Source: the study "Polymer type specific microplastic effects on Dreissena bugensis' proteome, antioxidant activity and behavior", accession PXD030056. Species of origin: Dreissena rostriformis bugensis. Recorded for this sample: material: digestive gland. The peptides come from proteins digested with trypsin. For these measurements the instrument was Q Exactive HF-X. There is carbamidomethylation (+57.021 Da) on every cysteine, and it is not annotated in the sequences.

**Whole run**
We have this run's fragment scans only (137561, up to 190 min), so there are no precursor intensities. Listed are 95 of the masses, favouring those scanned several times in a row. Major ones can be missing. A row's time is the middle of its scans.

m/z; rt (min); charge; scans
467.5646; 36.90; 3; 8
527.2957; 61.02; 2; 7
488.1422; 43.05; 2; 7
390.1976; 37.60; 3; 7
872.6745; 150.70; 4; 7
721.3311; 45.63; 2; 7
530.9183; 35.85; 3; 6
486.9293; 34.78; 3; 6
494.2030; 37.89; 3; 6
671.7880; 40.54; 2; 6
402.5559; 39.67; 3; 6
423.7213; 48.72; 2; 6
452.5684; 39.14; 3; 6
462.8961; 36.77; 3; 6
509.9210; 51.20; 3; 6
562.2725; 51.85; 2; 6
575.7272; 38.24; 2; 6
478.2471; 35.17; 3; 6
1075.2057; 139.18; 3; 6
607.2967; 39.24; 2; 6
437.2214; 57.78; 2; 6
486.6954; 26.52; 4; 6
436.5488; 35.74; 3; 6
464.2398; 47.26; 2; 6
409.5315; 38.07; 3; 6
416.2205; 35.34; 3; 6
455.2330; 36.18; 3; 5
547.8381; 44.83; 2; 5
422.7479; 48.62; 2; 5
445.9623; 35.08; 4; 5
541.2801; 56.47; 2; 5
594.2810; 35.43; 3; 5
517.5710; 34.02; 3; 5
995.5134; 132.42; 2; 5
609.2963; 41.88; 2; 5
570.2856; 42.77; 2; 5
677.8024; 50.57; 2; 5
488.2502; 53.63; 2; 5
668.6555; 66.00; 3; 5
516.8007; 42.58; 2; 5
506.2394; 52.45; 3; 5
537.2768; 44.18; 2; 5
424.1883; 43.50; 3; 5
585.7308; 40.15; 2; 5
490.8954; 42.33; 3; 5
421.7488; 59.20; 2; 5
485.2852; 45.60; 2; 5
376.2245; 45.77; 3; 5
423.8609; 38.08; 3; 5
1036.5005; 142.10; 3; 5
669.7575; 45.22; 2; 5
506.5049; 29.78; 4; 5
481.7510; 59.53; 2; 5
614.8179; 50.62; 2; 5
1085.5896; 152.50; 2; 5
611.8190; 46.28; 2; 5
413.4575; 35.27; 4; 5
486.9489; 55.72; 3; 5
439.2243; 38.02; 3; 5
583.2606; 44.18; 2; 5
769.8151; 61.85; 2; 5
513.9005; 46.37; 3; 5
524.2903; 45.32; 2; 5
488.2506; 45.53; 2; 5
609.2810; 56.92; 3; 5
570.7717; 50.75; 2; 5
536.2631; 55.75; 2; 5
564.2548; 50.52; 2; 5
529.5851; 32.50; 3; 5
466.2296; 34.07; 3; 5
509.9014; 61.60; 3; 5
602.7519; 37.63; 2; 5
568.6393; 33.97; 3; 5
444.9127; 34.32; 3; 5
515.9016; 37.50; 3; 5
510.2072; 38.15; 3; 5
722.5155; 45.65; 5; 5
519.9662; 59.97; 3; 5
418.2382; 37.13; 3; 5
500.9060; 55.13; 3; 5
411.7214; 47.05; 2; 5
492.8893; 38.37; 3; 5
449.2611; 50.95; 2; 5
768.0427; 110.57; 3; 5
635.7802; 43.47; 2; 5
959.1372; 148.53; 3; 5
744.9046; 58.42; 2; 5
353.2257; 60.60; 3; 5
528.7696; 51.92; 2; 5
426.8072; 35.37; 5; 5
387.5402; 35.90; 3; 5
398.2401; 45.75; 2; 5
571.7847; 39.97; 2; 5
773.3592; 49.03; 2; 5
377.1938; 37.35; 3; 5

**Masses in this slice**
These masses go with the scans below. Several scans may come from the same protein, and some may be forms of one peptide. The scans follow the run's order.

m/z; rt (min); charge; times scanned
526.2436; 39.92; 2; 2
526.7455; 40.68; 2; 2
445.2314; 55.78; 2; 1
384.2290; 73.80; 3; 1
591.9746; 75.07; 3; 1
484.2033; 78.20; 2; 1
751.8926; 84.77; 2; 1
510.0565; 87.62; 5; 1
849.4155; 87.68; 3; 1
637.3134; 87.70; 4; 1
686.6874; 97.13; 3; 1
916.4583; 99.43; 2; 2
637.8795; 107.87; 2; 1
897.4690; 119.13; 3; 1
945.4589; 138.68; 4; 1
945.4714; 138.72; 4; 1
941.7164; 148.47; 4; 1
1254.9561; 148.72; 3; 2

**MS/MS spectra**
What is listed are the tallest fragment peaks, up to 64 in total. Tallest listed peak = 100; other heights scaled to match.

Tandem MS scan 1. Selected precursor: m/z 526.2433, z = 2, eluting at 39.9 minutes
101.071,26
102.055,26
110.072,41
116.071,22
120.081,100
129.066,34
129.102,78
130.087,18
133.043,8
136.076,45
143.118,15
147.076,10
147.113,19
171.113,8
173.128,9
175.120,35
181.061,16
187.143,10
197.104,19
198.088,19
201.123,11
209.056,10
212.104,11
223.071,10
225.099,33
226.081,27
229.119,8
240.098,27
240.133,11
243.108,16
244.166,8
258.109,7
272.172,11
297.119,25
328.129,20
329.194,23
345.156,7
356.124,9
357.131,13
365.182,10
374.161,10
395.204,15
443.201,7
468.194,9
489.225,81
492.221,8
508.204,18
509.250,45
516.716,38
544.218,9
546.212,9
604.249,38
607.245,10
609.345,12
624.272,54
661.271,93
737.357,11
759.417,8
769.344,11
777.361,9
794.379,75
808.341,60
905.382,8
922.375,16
Rank 1: EQGLDNGYR
P(correct): 98%
Fragment matches:
101.071,26 "Q immonium"
102.055,26 "a1"
110.072,41 "none"
116.071,22 "none"
120.081,100 "none"
129.066,34 "none"
129.102,78 "none"
130.087,18 "none"
133.043,8 "none"
136.076,45 "Y immonium"
143.118,15 "none"
147.076,10 "none"
147.113,19 "none"
171.113,8 "none"
173.128,9 "none"
175.120,35 "y1"
181.061,16 "none"
187.143,10 "none"
197.104,19 "none"
198.088,19 "none"
201.123,11 "none"
209.056,10 "none"
212.104,11 "none"
223.071,10 "none"
225.099,33 "none"
226.081,27 "none"
229.119,8 "none"
240.098,27 "b2-H2O"
240.133,11 "none"
243.108,16 "none"
244.166,8 "none"
258.109,7 "b2"
272.172,11 "none"
297.119,25 "b3-H2O"
328.129,20 "none"
329.194,23 "none"
345.156,7 "none"
356.124,9 "none"
357.131,13 "none"
365.182,10 "none"
374.161,10 "none"
395.204,15 "y3"
443.201,7 "none"
468.194,9 "none"
489.225,81 "none"
492.221,8 "y4-NH3"
508.204,18 "none"
509.250,45 "y4"
516.716,38 "none"
544.218,9 "none"
546.212,9 "none"
604.249,38 "none"
607.245,10 "y5-NH3"
609.345,12 "none"
624.272,54 "y5"
661.271,93 "none"
737.357,11 "y6"
759.417,8 "none"
769.344,11 "none"
777.361,9 "none"
794.379,75 "y7"
808.341,60 "none"
905.382,8 "none"
922.375,16 "none"

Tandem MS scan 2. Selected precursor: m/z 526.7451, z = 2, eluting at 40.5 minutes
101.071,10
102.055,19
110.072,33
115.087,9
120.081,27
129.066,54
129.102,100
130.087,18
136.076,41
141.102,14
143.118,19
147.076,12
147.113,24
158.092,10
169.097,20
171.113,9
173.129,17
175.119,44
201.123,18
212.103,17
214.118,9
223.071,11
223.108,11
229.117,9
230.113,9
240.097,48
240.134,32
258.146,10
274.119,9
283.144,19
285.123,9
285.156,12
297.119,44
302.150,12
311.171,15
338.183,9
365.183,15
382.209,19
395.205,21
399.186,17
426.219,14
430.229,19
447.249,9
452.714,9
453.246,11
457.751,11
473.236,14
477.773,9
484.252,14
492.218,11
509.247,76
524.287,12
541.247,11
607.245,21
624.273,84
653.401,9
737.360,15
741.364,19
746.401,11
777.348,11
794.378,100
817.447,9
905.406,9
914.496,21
Rank 1: EQGLDNGYR via the M+1 peak
P(correct): 99%
Fragment matches:
101.071,10 "Q immonium"
102.055,19 "a1"
110.072,33 "none"
115.087,9 "none"
120.081,27 "none"
129.066,54 "none"
129.102,100 "none"
130.087,18 "none"
136.076,41 "Y immonium"
141.102,14 "none"
143.118,19 "internal GL-CO"
147.076,12 "none"
147.113,24 "none"
158.092,10 "y1-NH3"
169.097,20 "none"
171.113,9 "internal GL"
173.129,17 "none"
175.119,44 "y1"
201.123,18 "internal LD-CO"
212.103,17 "none"
214.118,9 "none"
223.071,11 "none"
223.108,11 "none"
229.117,9 "internal LD"
230.113,9 "a2"
240.097,48 "b2-H2O"
240.134,32 "none"
258.146,10 "none"
274.119,9 "none"
283.144,19 "none"
285.123,9 "none"
285.156,12 "none"
297.119,44 "b3-H2O"
302.150,12 "none"
311.171,15 "none"
338.183,9 "y2"
365.183,15 "none"
382.209,19 "none"
395.205,21 "y3"
399.186,17 "none"
426.219,14 "none"
430.229,19 "none"
447.249,9 "none"
452.714,9 "y8-H2O++"
453.246,11 "none"
457.751,11 "none"
473.236,14 "none"
477.773,9 "none"
484.252,14 "none"
492.218,11 "y4-NH3"
509.247,76 "y4"
524.287,12 "none"
541.247,11 "none"
607.245,21 "y5-NH3"
624.273,84 "y5"
653.401,9 "none"
737.360,15 "y6"
741.364,19 "none"
746.401,11 "none"
777.348,11 "y7-NH3"
794.378,100 "y7"
817.447,9 "none"
905.406,9 "y8-NH3"
914.496,21 "none"

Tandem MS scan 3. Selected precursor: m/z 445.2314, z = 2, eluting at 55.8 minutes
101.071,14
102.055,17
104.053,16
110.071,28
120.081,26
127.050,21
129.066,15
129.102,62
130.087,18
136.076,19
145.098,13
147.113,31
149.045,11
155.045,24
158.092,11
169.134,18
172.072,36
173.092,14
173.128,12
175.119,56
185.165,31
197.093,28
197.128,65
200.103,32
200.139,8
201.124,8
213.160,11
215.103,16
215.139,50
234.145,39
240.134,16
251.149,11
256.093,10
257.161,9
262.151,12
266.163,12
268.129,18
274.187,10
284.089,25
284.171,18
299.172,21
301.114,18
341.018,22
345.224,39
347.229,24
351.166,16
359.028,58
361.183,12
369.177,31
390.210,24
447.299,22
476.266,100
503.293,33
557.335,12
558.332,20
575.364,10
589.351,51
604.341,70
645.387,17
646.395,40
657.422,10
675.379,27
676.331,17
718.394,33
Rank 1: GNELMAVR
P(correct): 99%
Fragment matches:
101.071,14 "none"
102.055,17 "E immonium"
104.053,16 "M immonium"
110.071,28 "none"
120.081,26 "none"
127.050,21 "none"
129.066,15 "none"
129.102,62 "none"
130.087,18 "none"
136.076,19 "none"
145.098,13 "none"
147.113,31 "none"
149.045,11 "none"
155.045,24 "b2-NH3"
158.092,11 "y1-NH3"
169.134,18 "none"
172.072,36 "b2"
173.092,14 "none"
173.128,12 "none"
175.119,56 "y1"
185.165,31 "none"
197.093,28 "none"
197.128,65 "none"
200.103,32 "none"
200.139,8 "none"
201.124,8 "none"
213.160,11 "none"
215.103,16 "none"
215.139,50 "none"
234.145,39 "none"
240.134,16 "none"
251.149,11 "none"
256.093,10 "none"
257.161,9 "y2-NH3"
262.151,12 "none"
266.163,12 "none"
268.129,18 "none"
274.187,10 "y2"
284.089,25 "b3-NH3"
284.171,18 "none"
299.172,21 "none"
301.114,18 "b3"
341.018,22 "none"
345.224,39 "y3"
347.229,24 "none"
351.166,16 "none"
359.028,58 "none"
361.183,12 "none"
369.177,31 "none"
390.210,24 "none"
447.299,22 "none"
476.266,100 "y4"
503.293,33 "none"
557.335,12 "none"
558.332,20 "none"
575.364,10 "none"
589.351,51 "y5"
604.341,70 "none"
645.387,17 "none"
646.395,40 "none"
657.422,10 "none"
675.379,27 "none"
676.331,17 "none"
718.394,33 "y6"

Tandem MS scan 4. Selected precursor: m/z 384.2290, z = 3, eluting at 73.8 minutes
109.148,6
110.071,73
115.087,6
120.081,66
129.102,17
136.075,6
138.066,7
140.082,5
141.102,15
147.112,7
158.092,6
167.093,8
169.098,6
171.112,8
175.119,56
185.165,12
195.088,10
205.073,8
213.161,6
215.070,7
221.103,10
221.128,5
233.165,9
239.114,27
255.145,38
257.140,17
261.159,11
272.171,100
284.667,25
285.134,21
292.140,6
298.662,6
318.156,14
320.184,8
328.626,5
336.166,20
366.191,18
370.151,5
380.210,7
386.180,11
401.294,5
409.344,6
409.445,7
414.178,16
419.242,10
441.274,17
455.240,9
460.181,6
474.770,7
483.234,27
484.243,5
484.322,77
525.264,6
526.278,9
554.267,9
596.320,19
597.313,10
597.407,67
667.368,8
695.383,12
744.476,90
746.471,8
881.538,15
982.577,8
Rank 1: APTHFLVIPR
P(correct): 99%
Fragment matches:
109.148,6 "none"
110.071,73 "H immonium"
115.087,6 "none"
120.081,66 "F immonium"
129.102,17 "none"
136.075,6 "none"
138.066,7 "none"
140.082,5 "none"
141.102,15 "a2"
147.112,7 "none"
158.092,6 "y1-NH3"
167.093,8 "none"
169.098,6 "b2"
171.112,8 "none"
175.119,56 "y1"
185.165,12 "internal LV-CO"
195.088,10 "none"
205.073,8 "none"
213.161,6 "internal LV"
215.070,7 "none"
221.103,10 "internal TH-H2O"
221.128,5 "none"
233.165,9 "internal FL-CO"
239.114,27 "internal TH"
255.145,38 "y2-NH3"
257.140,17 "internal HF-CO"
261.159,11 "internal FL"
272.171,100 "y2"
284.667,25 "none"
285.134,21 "internal HF"
292.140,6 "none"
298.662,6 "none"
318.156,14 "internal PTH-H2O"
320.184,8 "none"
328.626,5 "none"
336.166,20 "internal PTH"
366.191,18 "none"
370.151,5 "none"
380.210,7 "none"
386.180,11 "internal THF"
401.294,5 "none"
409.344,6 "none"
409.445,7 "none"
414.178,16 "none"
419.242,10 "none"
441.274,17 "y7++"
455.240,9 "none"
460.181,6 "none"
474.770,7 "none"
483.234,27 "internal PTHF"
484.243,5 "none"
484.322,77 "y4"
525.264,6 "none"
526.278,9 "a5"
554.267,9 "b5"
596.320,19 "internal PTHFL"
597.313,10 "none"
597.407,67 "y5"
667.368,8 "b6"
695.383,12 "internal PTHFLV"
744.476,90 "y6"
746.471,8 "none"
881.538,15 "y7"
982.577,8 "y8"

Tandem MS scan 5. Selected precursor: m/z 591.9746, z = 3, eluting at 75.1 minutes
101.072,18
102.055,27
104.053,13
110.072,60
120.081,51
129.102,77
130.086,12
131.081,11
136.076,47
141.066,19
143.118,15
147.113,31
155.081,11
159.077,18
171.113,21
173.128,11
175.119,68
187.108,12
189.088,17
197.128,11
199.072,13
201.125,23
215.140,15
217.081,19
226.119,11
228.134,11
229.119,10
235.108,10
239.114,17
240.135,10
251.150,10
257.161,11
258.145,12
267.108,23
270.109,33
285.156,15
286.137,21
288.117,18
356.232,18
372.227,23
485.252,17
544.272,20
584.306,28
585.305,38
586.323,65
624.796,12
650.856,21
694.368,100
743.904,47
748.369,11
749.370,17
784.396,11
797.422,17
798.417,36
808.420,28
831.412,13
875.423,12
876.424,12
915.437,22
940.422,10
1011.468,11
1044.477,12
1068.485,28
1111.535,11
Rank 1: ASEVSEGLNLNTIRDR
P(correct): 90%
Fragment matches:
101.072,18 "none"
102.055,27 "E immonium"
104.053,13 "none"
110.072,60 "none"
120.081,51 "none"
129.102,77 "none"
130.086,12 "none"
131.081,11 "a2"
136.076,47 "none"
141.066,19 "b2-H2O"
143.118,15 "none"
147.113,31 "none"
155.081,11 "none"
159.077,18 "b2"
171.113,21 "none"
173.128,11 "none"
175.119,68 "y1"
187.108,12 "none"
189.088,17 "none"
197.128,11 "none"
199.072,13 "none"
201.125,23 "none"
215.140,15 "none"
217.081,19 "none"
226.119,11 "none"
228.134,11 "none"
229.119,10 "none"
235.108,10 "none"
239.114,17 "none"
240.135,10 "none"
251.150,10 "none"
257.161,11 "none"
258.145,12 "none"
267.108,23 "none"
270.109,33 "b3-H2O"
285.156,15 "internal GLN"
286.137,21 "none"
288.117,18 "b3"
356.232,18 "none"
372.227,23 "none"
485.252,17 "none"
544.272,20 "none"
584.306,28 "none"
585.305,38 "none"
586.323,65 "y10++"
624.796,12 "none"
650.856,21 "y11++"
694.368,100 "y12++"
743.904,47 "y13++"
748.369,11 "none"
749.370,17 "none"
784.396,11 "none"
797.422,17 "none"
798.417,36 "none"
808.420,28 "y14++"
831.412,13 "none"
875.423,12 "none"
876.424,12 "none"
915.437,22 "none"
940.422,10 "none"
1011.468,11 "none"
1044.477,12 "none"
1068.485,28 "none"
1111.535,11 "none"

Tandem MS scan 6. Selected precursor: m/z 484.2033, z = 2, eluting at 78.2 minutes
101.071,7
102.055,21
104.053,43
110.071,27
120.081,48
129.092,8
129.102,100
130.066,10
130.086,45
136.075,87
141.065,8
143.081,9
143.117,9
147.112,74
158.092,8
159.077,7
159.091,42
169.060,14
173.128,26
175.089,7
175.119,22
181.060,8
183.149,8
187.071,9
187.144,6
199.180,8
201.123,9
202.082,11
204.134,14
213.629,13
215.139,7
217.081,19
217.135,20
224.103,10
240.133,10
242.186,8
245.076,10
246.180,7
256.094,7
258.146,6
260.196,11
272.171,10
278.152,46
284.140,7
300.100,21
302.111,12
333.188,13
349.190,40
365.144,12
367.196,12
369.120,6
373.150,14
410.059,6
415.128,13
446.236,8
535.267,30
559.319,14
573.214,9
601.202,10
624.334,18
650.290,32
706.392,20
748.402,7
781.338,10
Rank 1: EGMDWAMK
P(correct): 99%
Fragment matches:
101.071,7 "none"
102.055,21 "a1"
104.053,43 "M immonium"
110.071,27 "none"
120.081,48 "none"
129.092,8 "none"
129.102,100 "y1-H2O"
130.066,10 "none"
130.086,45 "y1-NH3"
136.075,87 "none"
141.065,8 "none"
143.081,9 "none"
143.117,9 "none"
147.112,74 "y1"
158.092,8 "none"
159.077,7 "a2"
159.091,42 "W immonium"
169.060,14 "b2-H2O"
173.128,26 "none"
175.089,7 "none"
175.119,22 "none"
181.060,8 "none"
183.149,8 "none"
187.071,9 "b2"
187.144,6 "none"
199.180,8 "none"
201.123,9 "none"
202.082,11 "none"
204.134,14 "none"
213.629,13 "none"
215.139,7 "none"
217.081,19 "none"
217.135,20 "none"
224.103,10 "none"
240.133,10 "none"
242.186,8 "none"
245.076,10 "none"
246.180,7 "none"
256.094,7 "none"
258.146,6 "none"
260.196,11 "none"
272.171,10 "none"
278.152,46 "y2"
284.140,7 "none"
300.100,21 "b3-H2O"
302.111,12 "none"
333.188,13 "none"
349.190,40 "y3"
365.144,12 "none"
367.196,12 "none"
369.120,6 "none"
373.150,14 "internal DWA"
410.059,6 "none"
415.128,13 "b4-H2O"
446.236,8 "none"
535.267,30 "y4"
559.319,14 "none"
573.214,9 "none"
601.202,10 "b5-H2O"
624.334,18 "none"
650.290,32 "y5"
706.392,20 "none"
748.402,7 "none"
781.338,10 "y6"

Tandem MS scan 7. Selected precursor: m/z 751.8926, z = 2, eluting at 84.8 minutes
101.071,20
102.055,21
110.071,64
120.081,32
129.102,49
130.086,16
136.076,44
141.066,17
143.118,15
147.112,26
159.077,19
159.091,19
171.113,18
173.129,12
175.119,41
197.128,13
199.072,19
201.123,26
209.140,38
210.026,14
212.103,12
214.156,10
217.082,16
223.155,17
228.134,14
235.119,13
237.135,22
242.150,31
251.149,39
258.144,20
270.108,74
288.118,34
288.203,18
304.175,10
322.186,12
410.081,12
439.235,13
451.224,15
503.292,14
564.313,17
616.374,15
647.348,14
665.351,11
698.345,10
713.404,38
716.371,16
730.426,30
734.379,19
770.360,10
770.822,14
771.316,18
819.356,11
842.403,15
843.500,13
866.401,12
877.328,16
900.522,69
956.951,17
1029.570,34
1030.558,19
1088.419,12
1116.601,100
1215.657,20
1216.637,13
Relative to scan 5, the neutral mass is about 271.13 Da lighter. Shared peaks include that scan's b2, b3 and y1.
Rank 1: ASEVSEGLNLNTIR
P(correct): 99%
Fragment matches:
101.071,20 "none"
102.055,21 "E immonium"
110.071,64 "none"
120.081,32 "none"
129.102,49 "none"
130.086,16 "none"
136.076,44 "none"
141.066,17 "b2-H2O"
143.118,15 "none"
147.112,26 "none"
159.077,19 "b2"
159.091,19 "none"
171.113,18 "none"
173.129,12 "none"
175.119,41 "y1"
197.128,13 "none"
199.072,19 "none"
201.123,26 "none"
209.140,38 "none"
210.026,14 "none"
212.103,12 "none"
214.156,10 "none"
217.082,16 "none"
223.155,17 "none"
228.134,14 "none"
235.119,13 "none"
237.135,22 "none"
242.150,31 "none"
251.149,39 "none"
258.144,20 "none"
270.108,74 "b3-H2O"
288.118,34 "b3"
288.203,18 "y2"
304.175,10 "none"
322.186,12 "none"
410.081,12 "none"
439.235,13 "none"
451.224,15 "none"
503.292,14 "y4"
564.313,17 "none"
616.374,15 "y5"
647.348,14 "none"
665.351,11 "none"
698.345,10 "none"
713.404,38 "y6-NH3"
716.371,16 "y13++"
730.426,30 "y6"
734.379,19 "none"
770.360,10 "none"
770.822,14 "none"
771.316,18 "none"
819.356,11 "none"
842.403,15 "none"
843.500,13 "y7"
866.401,12 "none"
877.328,16 "none"
900.522,69 "y8"
956.951,17 "none"
1029.570,34 "y9"
1030.558,19 "none"
1088.419,12 "none"
1116.601,100 "y10"
1215.657,20 "y11"
1216.637,13 "none"

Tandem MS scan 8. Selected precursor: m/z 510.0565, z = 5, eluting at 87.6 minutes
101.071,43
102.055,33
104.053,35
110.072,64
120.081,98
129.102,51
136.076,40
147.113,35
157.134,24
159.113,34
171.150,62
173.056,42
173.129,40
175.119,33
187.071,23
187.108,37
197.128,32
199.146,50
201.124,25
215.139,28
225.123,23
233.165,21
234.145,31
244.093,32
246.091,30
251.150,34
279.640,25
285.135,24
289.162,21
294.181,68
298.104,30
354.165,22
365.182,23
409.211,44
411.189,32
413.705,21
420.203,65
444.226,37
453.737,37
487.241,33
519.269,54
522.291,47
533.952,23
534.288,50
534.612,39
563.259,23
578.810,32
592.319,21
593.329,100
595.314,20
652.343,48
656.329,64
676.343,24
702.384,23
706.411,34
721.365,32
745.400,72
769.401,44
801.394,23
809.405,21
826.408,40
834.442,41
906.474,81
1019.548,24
Rank 1: VVMNNGADGAQSVFHIHLHVMGGR
P(correct): 99%
Fragment matches:
101.071,43 "Q immonium"
102.055,33 "none"
104.053,35 "M immonium"
110.072,64 "H immonium"
120.081,98 "F immonium"
129.102,51 "none"
136.076,40 "none"
147.113,35 "none"
157.134,24 "none"
159.113,34 "none"
171.150,62 "a2"
173.056,42 "none"
173.129,40 "none"
175.119,33 "y1"
187.071,23 "none"
187.108,37 "none"
197.128,32 "none"
199.146,50 "b2"
201.124,25 "none"
215.139,28 "none"
225.123,23 "none"
233.165,21 "none"
234.145,31 "none"
244.093,32 "internal GAD"
246.091,30 "internal MGG"
251.150,34 "none"
279.640,25 "none"
285.135,24 "none"
289.162,21 "y3"
294.181,68 "none"
298.104,30 "none"
354.165,22 "none"
365.182,23 "none"
409.211,44 "none"
411.189,32 "none"
413.705,21 "none"
420.203,65 "y4"
444.226,37 "b4"
453.737,37 "y8++"
487.241,33 "none"
519.269,54 "y5"
522.291,47 "none"
533.952,23 "none"
534.288,50 "none"
534.612,39 "none"
563.259,23 "none"
578.810,32 "y10++"
592.319,21 "none"
593.329,100 "none"
595.314,20 "none"
652.343,48 "y11++"
656.329,64 "y6"
676.343,24 "none"
702.384,23 "none"
706.411,34 "none"
721.365,32 "none"
745.400,72 "y13++"
769.401,44 "y7"
801.394,23 "none"
809.405,21 "none"
826.408,40 "none"
834.442,41 "none"
906.474,81 "y8"
1019.548,24 "y9"

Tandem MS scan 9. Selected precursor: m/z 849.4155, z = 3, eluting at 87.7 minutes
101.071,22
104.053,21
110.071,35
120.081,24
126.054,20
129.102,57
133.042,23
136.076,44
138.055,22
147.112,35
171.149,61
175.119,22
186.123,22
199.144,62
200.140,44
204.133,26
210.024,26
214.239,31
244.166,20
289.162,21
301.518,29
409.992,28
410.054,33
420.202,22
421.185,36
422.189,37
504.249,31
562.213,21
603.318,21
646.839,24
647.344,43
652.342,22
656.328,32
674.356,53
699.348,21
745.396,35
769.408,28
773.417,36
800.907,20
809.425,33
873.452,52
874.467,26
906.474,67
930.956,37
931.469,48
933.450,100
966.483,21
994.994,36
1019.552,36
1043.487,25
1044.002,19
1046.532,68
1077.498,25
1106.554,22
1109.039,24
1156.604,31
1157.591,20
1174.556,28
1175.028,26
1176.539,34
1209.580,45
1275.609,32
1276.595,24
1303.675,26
The same neutral mass as scan 8, in a different charge state and at about the same time. The peaks in common include scan 8's y3, y4, y6, y7, y8, y9, y11++ and y13++.
Rank 1: VVMNNGADGAQSVFHIHLHVMGGR
P(correct): 90%
Fragment matches:
101.071,22 "Q immonium"
104.053,21 "M immonium"
110.071,35 "H immonium"
120.081,24 "F immonium"
126.054,20 "none"
129.102,57 "none"
133.042,23 "none"
136.076,44 "none"
138.055,22 "none"
147.112,35 "none"
171.149,61 "a2"
175.119,22 "y1"
186.123,22 "none"
199.144,62 "b2"
200.140,44 "none"
204.133,26 "none"
210.024,26 "none"
214.239,31 "none"
244.166,20 "none"
289.162,21 "y3"
301.518,29 "none"
409.992,28 "none"
410.054,33 "none"
420.202,22 "y4"
421.185,36 "none"
422.189,37 "none"
504.249,31 "none"
562.213,21 "none"
603.318,21 "none"
646.839,24 "none"
647.344,43 "none"
652.342,22 "y11++"
656.328,32 "y6"
674.356,53 "none"
699.348,21 "none"
745.396,35 "y13++"
769.408,28 "y7"
773.417,36 "none"
800.907,20 "y14-NH3++"
809.425,33 "y14++"
873.452,52 "y16++"
874.467,26 "none"
906.474,67 "y8"
930.956,37 "y17++"
931.469,48 "none"
933.450,100 "none"
966.483,21 "y18++"
994.994,36 "y19++"
1019.552,36 "y9"
1043.487,25 "y20-NH3++"
1044.002,19 "none"
1046.532,68 "none"
1077.498,25 "none"
1106.554,22 "none"
1109.039,24 "y21++"
1156.604,31 "y10"
1157.591,20 "none"
1174.556,28 "y22++"
1175.028,26 "none"
1176.539,34 "none"
1209.580,45 "none"
1275.609,32 "none"
1276.595,24 "none"
1303.675,26 "y11"

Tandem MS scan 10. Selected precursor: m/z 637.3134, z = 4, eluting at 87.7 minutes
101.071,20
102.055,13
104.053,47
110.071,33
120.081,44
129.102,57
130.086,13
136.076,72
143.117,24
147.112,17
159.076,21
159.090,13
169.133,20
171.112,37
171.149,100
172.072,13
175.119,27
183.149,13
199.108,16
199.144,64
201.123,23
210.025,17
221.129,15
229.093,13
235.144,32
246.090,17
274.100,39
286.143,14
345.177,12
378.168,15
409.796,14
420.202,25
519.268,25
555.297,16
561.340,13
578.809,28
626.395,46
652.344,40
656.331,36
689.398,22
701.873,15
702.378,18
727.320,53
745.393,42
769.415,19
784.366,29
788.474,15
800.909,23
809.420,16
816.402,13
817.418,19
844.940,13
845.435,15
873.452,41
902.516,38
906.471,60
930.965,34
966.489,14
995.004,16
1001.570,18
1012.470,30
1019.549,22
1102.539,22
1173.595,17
The same neutral mass as scan 9, in a different charge state and at about the same time. The peaks in common include scan 9's y9, y11++, y13++, y14++, y16++, y17++, y18++ and y19++.
Rank 1: VVMNNGADGAQSVFHIHLHVMGGR
P(correct): 90%
Fragment matches:
101.071,20 "Q immonium"
102.055,13 "none"
104.053,47 "M immonium"
110.071,33 "H immonium"
120.081,44 "F immonium"
129.102,57 "none"
130.086,13 "none"
136.076,72 "none"
143.117,24 "none"
147.112,17 "none"
159.076,21 "none"
159.090,13 "none"
169.133,20 "none"
171.112,37 "none"
171.149,100 "a2"
172.072,13 "internal NG"
175.119,27 "y1"
183.149,13 "none"
199.108,16 "none"
199.144,64 "b2"
201.123,23 "none"
210.025,17 "none"
221.129,15 "none"
229.093,13 "internal NN"
235.144,32 "none"
246.090,17 "internal MN"
274.100,39 "none"
286.143,14 "none"
345.177,12 "none"
378.168,15 "none"
409.796,14 "none"
420.202,25 "y4"
519.268,25 "y5"
555.297,16 "none"
561.340,13 "none"
578.809,28 "y10++"
626.395,46 "none"
652.344,40 "y11++"
656.331,36 "y6"
689.398,22 "none"
701.873,15 "y12++"
702.378,18 "y12++ M+1"
727.320,53 "none"
745.393,42 "y13++"
769.415,19 "y7"
784.366,29 "none"
788.474,15 "none"
800.909,23 "y14-NH3++"
809.420,16 "y14++"
816.402,13 "y23+++"
817.418,19 "none"
844.940,13 "y15++"
845.435,15 "y15++ M+1"
873.452,41 "y16++"
902.516,38 "none"
906.471,60 "y8"
930.965,34 "y17++"
966.489,14 "y18++"
995.004,16 "y19++"
1001.570,18 "none"
1012.470,30 "none"
1019.549,22 "y9"
1102.539,22 "none"
1173.595,17 "none"

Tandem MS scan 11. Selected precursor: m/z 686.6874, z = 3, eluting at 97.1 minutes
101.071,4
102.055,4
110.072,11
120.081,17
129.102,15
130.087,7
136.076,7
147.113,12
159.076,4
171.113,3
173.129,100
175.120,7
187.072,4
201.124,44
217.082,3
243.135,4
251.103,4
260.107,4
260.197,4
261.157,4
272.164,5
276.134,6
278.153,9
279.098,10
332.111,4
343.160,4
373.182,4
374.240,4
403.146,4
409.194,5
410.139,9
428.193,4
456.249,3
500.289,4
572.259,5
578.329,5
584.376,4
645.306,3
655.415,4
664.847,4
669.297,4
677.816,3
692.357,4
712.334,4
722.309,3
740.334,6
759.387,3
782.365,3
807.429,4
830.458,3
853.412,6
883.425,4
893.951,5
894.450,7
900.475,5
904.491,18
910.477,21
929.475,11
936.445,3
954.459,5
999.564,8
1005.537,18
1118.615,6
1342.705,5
Rank 1: SLASEDISHITPTQGFNIK
P(correct): 99%
Fragment matches:
101.071,4 "Q immonium"
102.055,4 "E immonium"
110.072,11 "H immonium"
120.081,17 "F immonium"
129.102,15 "y1-H2O"
130.087,7 "y1-NH3"
136.076,7 "none"
147.113,12 "y1"
159.076,4 "internal AS"
171.113,3 "none"
173.129,100 "a2"
175.120,7 "none"
187.072,4 "none"
201.124,44 "b2"
217.082,3 "internal SE"
243.135,4 "none"
251.103,4 "none"
260.107,4 "none"
260.197,4 "y2"
261.157,4 "y4++"
272.164,5 "b3"
276.134,6 "none"
278.153,9 "none"
279.098,10 "none"
332.111,4 "internal SED"
343.160,4 "none"
373.182,4 "none"
374.240,4 "y3"
403.146,4 "internal ASED"
409.194,5 "none"
410.139,9 "none"
428.193,4 "none"
456.249,3 "none"
500.289,4 "none"
572.259,5 "none"
578.329,5 "y5"
584.376,4 "none"
645.306,3 "none"
655.415,4 "none"
664.847,4 "none"
669.297,4 "none"
677.816,3 "none"
692.357,4 "none"
712.334,4 "none"
722.309,3 "none"
740.334,6 "none"
759.387,3 "none"
782.365,3 "none"
807.429,4 "y7"
830.458,3 "none"
853.412,6 "none"
883.425,4 "none"
893.951,5 "y16++"
894.450,7 "y16++ M+1"
900.475,5 "none"
904.491,18 "y8"
910.477,21 "none"
929.475,11 "y17++"
936.445,3 "none"
954.459,5 "none"
999.564,8 "none"
1005.537,18 "y9"
1118.615,6 "y10"
1342.705,5 "y12"

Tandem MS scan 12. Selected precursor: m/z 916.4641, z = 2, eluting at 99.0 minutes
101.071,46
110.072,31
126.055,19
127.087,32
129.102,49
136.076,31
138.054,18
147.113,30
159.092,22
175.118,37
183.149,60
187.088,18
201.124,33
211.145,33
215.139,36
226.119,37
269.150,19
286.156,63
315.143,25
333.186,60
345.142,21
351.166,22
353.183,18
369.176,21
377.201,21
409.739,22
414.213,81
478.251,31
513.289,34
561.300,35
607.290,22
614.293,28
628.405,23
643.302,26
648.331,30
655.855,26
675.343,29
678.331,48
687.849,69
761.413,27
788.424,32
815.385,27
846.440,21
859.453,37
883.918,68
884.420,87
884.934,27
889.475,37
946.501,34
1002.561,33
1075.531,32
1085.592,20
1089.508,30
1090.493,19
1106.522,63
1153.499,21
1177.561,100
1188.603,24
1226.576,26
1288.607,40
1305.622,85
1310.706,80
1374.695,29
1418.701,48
Rank 1: VWQIQACSALTNEGVR
P(correct): 99%
Fragment matches:
101.071,46 "Q immonium"
110.072,31 "none"
126.055,19 "none"
127.087,32 "none"
129.102,49 "none"
136.076,31 "none"
138.054,18 "none"
147.113,30 "none"
159.092,22 "W immonium"
175.118,37 "y1"
183.149,60 "none"
187.088,18 "none"
201.124,33 "none"
211.145,33 "none"
215.139,36 "none"
226.119,37 "none"
269.150,19 "none"
286.156,63 "b2"
315.143,25 "none"
333.186,60 "none"
345.142,21 "internal TNE"
351.166,22 "none"
353.183,18 "none"
369.176,21 "none"
377.201,21 "none"
409.739,22 "none"
414.213,81 "b3"
478.251,31 "none"
513.289,34 "none"
561.300,35 "none"
607.290,22 "none"
614.293,28 "none"
628.405,23 "none"
643.302,26 "none"
648.331,30 "none"
655.855,26 "none"
675.343,29 "y6"
678.331,48 "none"
687.849,69 "none"
761.413,27 "none"
788.424,32 "y7"
815.385,27 "none"
846.440,21 "none"
859.453,37 "none"
883.918,68 "none"
884.420,87 "none"
884.934,27 "none"
889.475,37 "none"
946.501,34 "y9"
1002.561,33 "none"
1075.531,32 "none"
1085.592,20 "none"
1089.508,30 "none"
1090.493,19 "none"
1106.522,63 "y10"
1153.499,21 "none"
1177.561,100 "y11"
1188.603,24 "none"
1226.576,26 "none"
1288.607,40 "none"
1305.622,85 "y12"
1310.706,80 "none"
1374.695,29 "none"
1418.701,48 "y13"

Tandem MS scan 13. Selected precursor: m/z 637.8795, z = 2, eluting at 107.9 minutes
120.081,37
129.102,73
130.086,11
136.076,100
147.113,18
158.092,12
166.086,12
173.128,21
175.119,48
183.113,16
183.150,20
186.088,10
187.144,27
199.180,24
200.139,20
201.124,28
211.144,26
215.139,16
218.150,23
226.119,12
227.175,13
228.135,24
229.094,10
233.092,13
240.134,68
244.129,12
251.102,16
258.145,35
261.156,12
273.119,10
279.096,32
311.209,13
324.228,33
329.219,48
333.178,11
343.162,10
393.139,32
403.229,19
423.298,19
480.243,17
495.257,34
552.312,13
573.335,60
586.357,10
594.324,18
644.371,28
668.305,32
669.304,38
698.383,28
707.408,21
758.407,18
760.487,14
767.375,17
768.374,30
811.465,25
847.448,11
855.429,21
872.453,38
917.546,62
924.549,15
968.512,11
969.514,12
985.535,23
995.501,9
Rank 1: LSGVPLLVYANK via the M+1 peak
P(correct): 99%
Fragment matches:
120.081,37 "none"
129.102,73 "y1-H2O"
130.086,11 "y1-NH3"
136.076,100 "Y immonium"
147.113,18 "y1"
158.092,12 "none"
166.086,12 "none"
173.128,21 "a2"
175.119,48 "none"
183.113,16 "b2-H2O"
183.150,20 "none"
186.088,10 "none"
187.144,27 "none"
199.180,24 "none"
200.139,20 "none"
201.124,28 "b2"
211.144,26 "none"
215.139,16 "none"
218.150,23 "none"
226.119,12 "none"
227.175,13 "none"
228.135,24 "none"
229.094,10 "none"
233.092,13 "none"
240.134,68 "b3-H2O"
244.129,12 "y2-NH3"
251.102,16 "none"
258.145,35 "b3"
261.156,12 "y2"
273.119,10 "none"
279.096,32 "none"
311.209,13 "none"
324.228,33 "internal PLL"
329.219,48 "none"
333.178,11 "none"
343.162,10 "none"
393.139,32 "none"
403.229,19 "none"
423.298,19 "internal VPLL"
480.243,17 "none"
495.257,34 "y4"
552.312,13 "none"
573.335,60 "none"
586.357,10 "internal PLLVY"
594.324,18 "y5"
644.371,28 "none"
668.305,32 "none"
669.304,38 "none"
698.383,28 "none"
707.408,21 "y6"
758.407,18 "none"
760.487,14 "none"
767.375,17 "none"
768.374,30 "none"
811.465,25 "none"
847.448,11 "none"
855.429,21 "none"
872.453,38 "none"
917.546,62 "y8"
924.549,15 "b9-H2O"
968.512,11 "none"
969.514,12 "none"
985.535,23 "none"
995.501,9 "none"

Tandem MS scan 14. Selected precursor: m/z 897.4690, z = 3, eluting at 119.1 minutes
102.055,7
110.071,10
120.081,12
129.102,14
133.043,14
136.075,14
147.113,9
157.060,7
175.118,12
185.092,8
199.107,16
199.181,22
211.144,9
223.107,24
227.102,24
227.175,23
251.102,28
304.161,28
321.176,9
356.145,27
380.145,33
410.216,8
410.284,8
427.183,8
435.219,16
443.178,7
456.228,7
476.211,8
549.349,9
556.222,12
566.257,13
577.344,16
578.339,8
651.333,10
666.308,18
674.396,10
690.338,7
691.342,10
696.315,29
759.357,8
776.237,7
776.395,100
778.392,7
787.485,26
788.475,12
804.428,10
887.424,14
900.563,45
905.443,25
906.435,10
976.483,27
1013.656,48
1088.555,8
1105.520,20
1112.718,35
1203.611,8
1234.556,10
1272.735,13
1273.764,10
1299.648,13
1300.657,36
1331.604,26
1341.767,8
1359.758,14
Rank 1: no confident match

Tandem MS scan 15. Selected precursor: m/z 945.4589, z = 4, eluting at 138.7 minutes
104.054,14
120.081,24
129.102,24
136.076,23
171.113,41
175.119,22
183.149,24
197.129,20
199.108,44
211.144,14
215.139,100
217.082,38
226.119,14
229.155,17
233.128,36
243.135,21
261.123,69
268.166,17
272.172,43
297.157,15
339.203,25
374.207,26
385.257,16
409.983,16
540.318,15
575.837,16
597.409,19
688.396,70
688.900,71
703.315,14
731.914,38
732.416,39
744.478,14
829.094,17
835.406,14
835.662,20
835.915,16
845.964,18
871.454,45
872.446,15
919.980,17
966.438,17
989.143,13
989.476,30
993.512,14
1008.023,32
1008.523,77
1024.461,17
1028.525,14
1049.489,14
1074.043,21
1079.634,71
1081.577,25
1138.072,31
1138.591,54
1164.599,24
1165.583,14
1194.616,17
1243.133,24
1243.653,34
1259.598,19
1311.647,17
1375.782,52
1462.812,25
Against scan 4, the neutral mass is about 2628.14 Da heavier. Shared peaks include that scan's y1, y2, y5 and y6.
Rank 1: EIPTPYIYEDDKCVAFM(ox)DISPQAPTHFLVIPR
P(correct): 90%
Fragment matches:
104.054,14 "M immonium"
120.081,24 "F immonium"
129.102,24 "none"
136.076,23 "Y immonium"
171.113,41 "none"
175.119,22 "y1"
183.149,24 "none"
197.129,20 "none"
199.108,44 "none"
211.144,14 "none"
215.139,100 "a2"
217.082,38 "none"
226.119,14 "none"
229.155,17 "none"
233.128,36 "none"
243.135,21 "b2"
261.123,69 "none"
268.166,17 "none"
272.172,43 "y2"
297.157,15 "internal PQA"
339.203,25 "none"
374.207,26 "internal PYI"
385.257,16 "y3"
409.983,16 "none"
540.318,15 "y9++"
575.837,16 "y10++"
597.409,19 "y5"
688.396,70 "y12++"
688.900,71 "y12++ M+1"
703.315,14 "none"
731.914,38 "y13++"
732.416,39 "y13++ M+1"
744.478,14 "y6"
829.094,17 "none"
835.406,14 "none"
835.662,20 "none"
835.915,16 "none"
845.964,18 "y15++"
871.454,45 "none"
872.446,15 "none"
919.980,17 "none"
966.438,17 "none"
989.143,13 "y25+++"
989.476,30 "y25+++ M+1"
993.512,14 "none"
1008.023,32 "none"
1008.523,77 "none"
1024.461,17 "none"
1028.525,14 "y18++"
1049.489,14 "none"
1074.043,21 "none"
1079.634,71 "y9"
1081.577,25 "none"
1138.072,31 "none"
1138.591,54 "none"
1164.599,24 "none"
1165.583,14 "none"
1194.616,17 "none"
1243.133,24 "none"
1243.653,34 "none"
1259.598,19 "none"
1311.647,17 "none"
1375.782,52 "y12"
1462.812,25 "y13"

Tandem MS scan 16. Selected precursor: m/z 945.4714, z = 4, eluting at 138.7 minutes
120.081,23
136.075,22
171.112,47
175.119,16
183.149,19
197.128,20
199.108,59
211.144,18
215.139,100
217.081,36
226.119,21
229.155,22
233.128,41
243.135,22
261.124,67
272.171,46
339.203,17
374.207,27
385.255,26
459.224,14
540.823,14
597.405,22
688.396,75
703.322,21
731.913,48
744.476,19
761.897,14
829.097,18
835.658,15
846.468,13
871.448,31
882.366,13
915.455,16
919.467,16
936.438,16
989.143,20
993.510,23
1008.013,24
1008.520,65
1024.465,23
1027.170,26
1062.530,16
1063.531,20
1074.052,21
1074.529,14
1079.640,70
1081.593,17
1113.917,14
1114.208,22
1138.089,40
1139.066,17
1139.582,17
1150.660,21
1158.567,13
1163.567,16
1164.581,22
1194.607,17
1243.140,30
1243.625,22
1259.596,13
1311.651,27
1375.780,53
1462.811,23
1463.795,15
Same precursor as scan 15 and at about the same time. Shared peaks include scan 15's y5, y6, y9, y12, y12++, y13, y13++ and y25+++.
Rank 1: EIPTPYIYEDDKCVAFM(ox)DISPQAPTHFLVIPR
P(correct): 90%
Fragment matches:
120.081,23 "F immonium"
136.075,22 "Y immonium"
171.112,47 "none"
175.119,16 "y1"
183.149,19 "none"
197.128,20 "none"
199.108,59 "none"
211.144,18 "none"
215.139,100 "a2"
217.081,36 "none"
226.119,21 "none"
229.155,22 "none"
233.128,41 "none"
243.135,22 "b2"
261.124,67 "none"
272.171,46 "y2"
339.203,17 "none"
374.207,27 "internal PYI"
385.255,26 "y3"
459.224,14 "internal PTPY"
540.823,14 "none"
597.405,22 "y5"
688.396,75 "y12++"
703.322,21 "none"
731.913,48 "y13++"
744.476,19 "y6"
761.897,14 "none"
829.097,18 "none"
835.658,15 "none"
846.468,13 "none"
871.448,31 "none"
882.366,13 "none"
915.455,16 "none"
919.467,16 "none"
936.438,16 "none"
989.143,20 "y25+++"
993.510,23 "none"
1008.013,24 "none"
1008.520,65 "none"
1024.465,23 "none"
1027.170,26 "none"
1062.530,16 "none"
1063.531,20 "none"
1074.052,21 "none"
1074.529,14 "none"
1079.640,70 "y9"
1081.593,17 "none"
1113.917,14 "none"
1114.208,22 "none"
1138.089,40 "none"
1139.066,17 "none"
1139.582,17 "none"
1150.660,21 "y10"
1158.567,13 "none"
1163.567,16 "none"
1164.581,22 "none"
1194.607,17 "none"
1243.140,30 "none"
1243.625,22 "none"
1259.596,13 "none"
1311.651,27 "none"
1375.780,53 "y12"
1462.811,23 "y13"
1463.795,15 "none"

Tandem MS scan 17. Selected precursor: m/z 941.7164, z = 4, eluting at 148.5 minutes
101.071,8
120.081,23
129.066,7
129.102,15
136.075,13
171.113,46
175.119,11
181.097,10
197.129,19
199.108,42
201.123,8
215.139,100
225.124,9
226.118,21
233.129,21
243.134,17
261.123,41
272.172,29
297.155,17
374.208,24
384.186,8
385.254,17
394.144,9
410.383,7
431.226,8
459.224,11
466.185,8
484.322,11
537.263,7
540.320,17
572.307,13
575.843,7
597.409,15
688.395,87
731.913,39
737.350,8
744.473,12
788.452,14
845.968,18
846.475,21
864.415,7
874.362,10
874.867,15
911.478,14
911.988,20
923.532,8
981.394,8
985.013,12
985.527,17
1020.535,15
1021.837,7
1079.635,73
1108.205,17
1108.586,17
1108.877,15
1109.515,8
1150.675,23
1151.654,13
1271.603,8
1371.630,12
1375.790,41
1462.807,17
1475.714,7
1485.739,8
Rank 1: EIPTPYIYEDDKCVAFMDISPQAPTHFLVIPR via the M+1 peak
P(correct): 99%
Fragment matches:
101.071,8 "Q immonium"
120.081,23 "F immonium"
129.066,7 "none"
129.102,15 "none"
136.075,13 "Y immonium"
171.113,46 "internal VA"
175.119,11 "y1"
181.097,10 "internal PT-H2O"
197.129,19 "none"
199.108,42 "internal PT"
201.123,8 "internal IS"
215.139,100 "a2"
225.124,9 "b2-H2O"
226.118,21 "internal PQ"
233.129,21 "internal PY-CO"
243.134,17 "b2"
261.123,41 "internal PY"
272.172,29 "y2"
297.155,17 "internal PQA"
374.208,24 "internal PYI"
384.186,8 "internal SPQA"
385.254,17 "y3"
394.144,9 "internal FMD"
410.383,7 "none"
431.226,8 "none"
459.224,11 "internal PTPY"
466.185,8 "none"
484.322,11 "y4"
537.263,7 "none"
540.320,17 "y9++"
572.307,13 "internal PTPYI"
575.843,7 "y10++"
597.409,15 "y5"
688.395,87 "y12++"
731.913,39 "y13++"
737.350,8 "none"
744.473,12 "y6"
788.452,14 "y14++"
845.968,18 "y15++"
846.475,21 "y15++ M+1"
864.415,7 "none"
874.362,10 "none"
874.867,15 "none"
911.478,14 "y16++"
911.988,20 "y16++ M+1"
923.532,8 "none"
981.394,8 "none"
985.013,12 "y17++"
985.527,17 "none"
1020.535,15 "y18++"
1021.837,7 "none"
1079.635,73 "y9"
1108.205,17 "y28+++"
1108.586,17 "none"
1108.877,15 "none"
1109.515,8 "none"
1150.675,23 "y10"
1151.654,13 "none"
1271.603,8 "none"
1371.630,12 "none"
1375.790,41 "y12"
1462.807,17 "y13"
1475.714,7 "none"
1485.739,8 "none"

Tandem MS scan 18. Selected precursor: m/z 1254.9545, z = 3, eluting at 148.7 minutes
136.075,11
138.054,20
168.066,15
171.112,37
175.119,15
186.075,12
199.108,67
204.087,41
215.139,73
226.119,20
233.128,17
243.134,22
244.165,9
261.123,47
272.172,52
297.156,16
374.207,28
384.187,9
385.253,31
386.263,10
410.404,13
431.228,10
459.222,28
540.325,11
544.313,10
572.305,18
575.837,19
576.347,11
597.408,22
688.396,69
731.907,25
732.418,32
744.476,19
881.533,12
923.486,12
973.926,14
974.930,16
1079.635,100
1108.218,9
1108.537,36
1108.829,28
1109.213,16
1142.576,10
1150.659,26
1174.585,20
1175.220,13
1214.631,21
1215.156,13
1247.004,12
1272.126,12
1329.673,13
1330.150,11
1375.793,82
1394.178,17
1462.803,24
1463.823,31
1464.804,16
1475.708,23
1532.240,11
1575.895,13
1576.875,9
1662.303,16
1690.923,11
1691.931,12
Against scan 15, this peptide measures about 15.96 Da lighter. The peaks in common include scan 15's y6, y9, y9++, y10++, y12, y12++, y13 and y13++.
Rank 1: EIPTPYIYEDDKCVAFMDISPQAPTHFLVIPR
P(correct): 90%
Fragment matches:
136.075,11 "Y immonium"
138.054,20 "none"
168.066,15 "none"
171.112,37 "internal VA"
175.119,15 "y1"
186.075,12 "none"
199.108,67 "internal PT"
204.087,41 "none"
215.139,73 "a2"
226.119,20 "internal PQ"
233.128,17 "internal PY-CO"
243.134,22 "b2"
244.165,9 "none"
261.123,47 "internal PY"
272.172,52 "y2"
297.156,16 "internal PQA"
374.207,28 "internal PYI"
384.187,9 "internal SPQA"
385.253,31 "y3"
386.263,10 "none"
410.404,13 "none"
431.228,10 "none"
459.222,28 "internal PTPY"
540.325,11 "y9++"
544.313,10 "none"
572.305,18 "internal PTPYI"
575.837,19 "y10++"
576.347,11 "none"
597.408,22 "y5"
688.396,69 "y12++"
731.907,25 "y13++"
732.418,32 "none"
744.476,19 "y6"
881.533,12 "y7"
923.486,12 "none"
973.926,14 "none"
974.930,16 "none"
1079.635,100 "y9"
1108.218,9 "none"
1108.537,36 "none"
1108.829,28 "none"
1109.213,16 "none"
1142.576,10 "none"
1150.659,26 "y10"
1174.585,20 "none"
1175.220,13 "none"
1214.631,21 "none"
1215.156,13 "none"
1247.004,12 "none"
1272.126,12 "none"
1329.673,13 "none"
1330.150,11 "none"
1375.793,82 "y12"
1394.178,17 "none"
1462.803,24 "y13"
1463.823,31 "none"
1464.804,16 "none"
1475.708,23 "none"
1532.240,11 "none"
1575.895,13 "y14"
1576.875,9 "none"
1662.303,16 "none"
1690.923,11 "y15"
1691.931,12 "y15 M+1"

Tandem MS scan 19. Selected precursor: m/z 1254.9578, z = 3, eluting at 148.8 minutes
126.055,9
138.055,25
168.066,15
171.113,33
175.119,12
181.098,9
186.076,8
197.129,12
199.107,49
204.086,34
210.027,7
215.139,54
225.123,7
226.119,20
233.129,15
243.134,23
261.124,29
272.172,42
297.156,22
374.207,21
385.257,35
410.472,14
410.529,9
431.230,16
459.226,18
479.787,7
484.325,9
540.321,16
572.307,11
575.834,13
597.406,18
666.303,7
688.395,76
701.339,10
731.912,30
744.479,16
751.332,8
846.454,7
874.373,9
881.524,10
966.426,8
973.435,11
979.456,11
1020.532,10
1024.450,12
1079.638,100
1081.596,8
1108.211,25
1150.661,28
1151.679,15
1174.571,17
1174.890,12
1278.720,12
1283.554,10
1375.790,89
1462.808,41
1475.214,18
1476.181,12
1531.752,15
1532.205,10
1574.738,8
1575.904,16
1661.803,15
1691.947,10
Same precursor as scan 18 and at about the same time. Shared peaks include scan 18's y9++, y10, y10++, y12, y12++, y13, y13++ and y14.
Rank 1: EIPTPYIYEDDKCVAFMDISPQAPTHFLVIPR
P(correct): 99%
Fragment matches:
126.055,9 "none"
138.055,25 "none"
168.066,15 "none"
171.113,33 "internal VA"
175.119,12 "y1"
181.098,9 "internal PT-H2O"
186.076,8 "none"
197.129,12 "none"
199.107,49 "internal PT"
204.086,34 "none"
210.027,7 "none"
215.139,54 "a2"
225.123,7 "b2-H2O"
226.119,20 "internal PQ"
233.129,15 "internal PY-CO"
243.134,23 "b2"
261.124,29 "internal PY"
272.172,42 "y2"
297.156,22 "internal PQA"
374.207,21 "internal PYI"
385.257,35 "y3"
410.472,14 "none"
410.529,9 "none"
431.230,16 "none"
459.226,18 "internal PTPY"
479.787,7 "none"
484.325,9 "y4"
540.321,16 "y9++"
572.307,11 "internal PTPYI"
575.834,13 "y10++"
597.406,18 "y5"
666.303,7 "none"
688.395,76 "y12++"
701.339,10 "b6"
731.912,30 "y13++"
744.479,16 "y6"
751.332,8 "none"
846.454,7 "none"
874.373,9 "none"
881.524,10 "y7"
966.426,8 "none"
973.435,11 "none"
979.456,11 "none"
1020.532,10 "y18++"
1024.450,12 "none"
1079.638,100 "y9"
1081.596,8 "none"
1108.211,25 "none"
1150.661,28 "y10"
1151.679,15 "none"
1174.571,17 "none"
1174.890,12 "none"
1278.720,12 "y11"
1283.554,10 "none"
1375.790,89 "y12"
1462.808,41 "y13"
1475.214,18 "y25++"
1476.181,12 "none"
1531.752,15 "y26++"
1532.205,10 "none"
1574.738,8 "b27-H2O++"
1575.904,16 "y14"
1661.803,15 "y28++"
1691.947,10 "none"

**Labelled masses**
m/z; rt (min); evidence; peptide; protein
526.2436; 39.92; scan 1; EQGLDNGYR; HIT domain-containing protein (A0A9D4M5F1)
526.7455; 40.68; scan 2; EQGLDNGYR via the M+1 peak; HIT domain-containing protein (A0A9D4M5F1)
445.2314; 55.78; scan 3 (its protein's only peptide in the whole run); GNELMAVR; N-acetylgalactosamine-6-sulfatase (A0A9D4E895) (rests on one peptide)
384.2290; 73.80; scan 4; APTHFLVIPR; HIT domain-containing protein (A0A9D4M5F1)
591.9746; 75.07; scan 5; ASEVSEGLNLNTIRDR; ADP-ribosylation factor-like protein 3 (A0A9D4EFF5)
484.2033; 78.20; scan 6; EGMDWAMK; ADP-ribosylation factor-like protein 3 (A0A9D4EFF5)
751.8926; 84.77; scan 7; ASEVSEGLNLNTIR; ADP-ribosylation factor-like protein 3 (A0A9D4EFF5)
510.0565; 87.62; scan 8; VVMNNGADGAQSVFHIHLHVMGGR; HIT domain-containing protein (A0A9D4M5F1)
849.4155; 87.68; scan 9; VVMNNGADGAQSVFHIHLHVMGGR; HIT domain-containing protein (A0A9D4M5F1)
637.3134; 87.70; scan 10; VVMNNGADGAQSVFHIHLHVMGGR; HIT domain-containing protein (A0A9D4M5F1)
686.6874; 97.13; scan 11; SLASEDISHITPTQGFNIK; ADP-ribosylation factor-like protein 3 (A0A9D4EFF5)
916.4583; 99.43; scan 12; VWQIQACSALTNEGVR; ADP-ribosylation factor-like protein 3 (A0A9D4EFF5)
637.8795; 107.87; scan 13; LSGVPLLVYANK via the M+1 peak; ADP-ribosylation factor-like protein 3 (A0A9D4EFF5)
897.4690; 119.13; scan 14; no label; -
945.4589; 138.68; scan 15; EIPTPYIYEDDKCVAFM(ox)DISPQAPTHFLVIPR; HIT domain-containing protein (A0A9D4M5F1)
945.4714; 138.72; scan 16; EIPTPYIYEDDKCVAFM(ox)DISPQAPTHFLVIPR; HIT domain-containing protein (A0A9D4M5F1)
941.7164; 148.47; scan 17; EIPTPYIYEDDKCVAFMDISPQAPTHFLVIPR via the M+1 peak; HIT domain-containing protein (A0A9D4M5F1)
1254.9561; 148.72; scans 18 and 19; EIPTPYIYEDDKCVAFMDISPQAPTHFLVIPR; HIT domain-containing protein (A0A9D4M5F1)

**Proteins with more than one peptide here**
- Scans 1, 2, 4, 8, 9, 10, 15, 16, 17, 18 and 19: 4 peptides of HIT domain-containing protein (DPMN_033274, A0A9D4M5F1, Dreissena polymorpha). These scans cover residues 26-57 and 87-119 of its 126 residues.
- Scans 5, 6, 7, 11, 12 and 13: 6 peptides of ADP-ribosylation factor-like protein 3 (DPMN_157169, A0A9D4EFF5, Dreissena polymorpha). These scans cover residues 36-54, 116-127 and 136-175 of its 184 residues.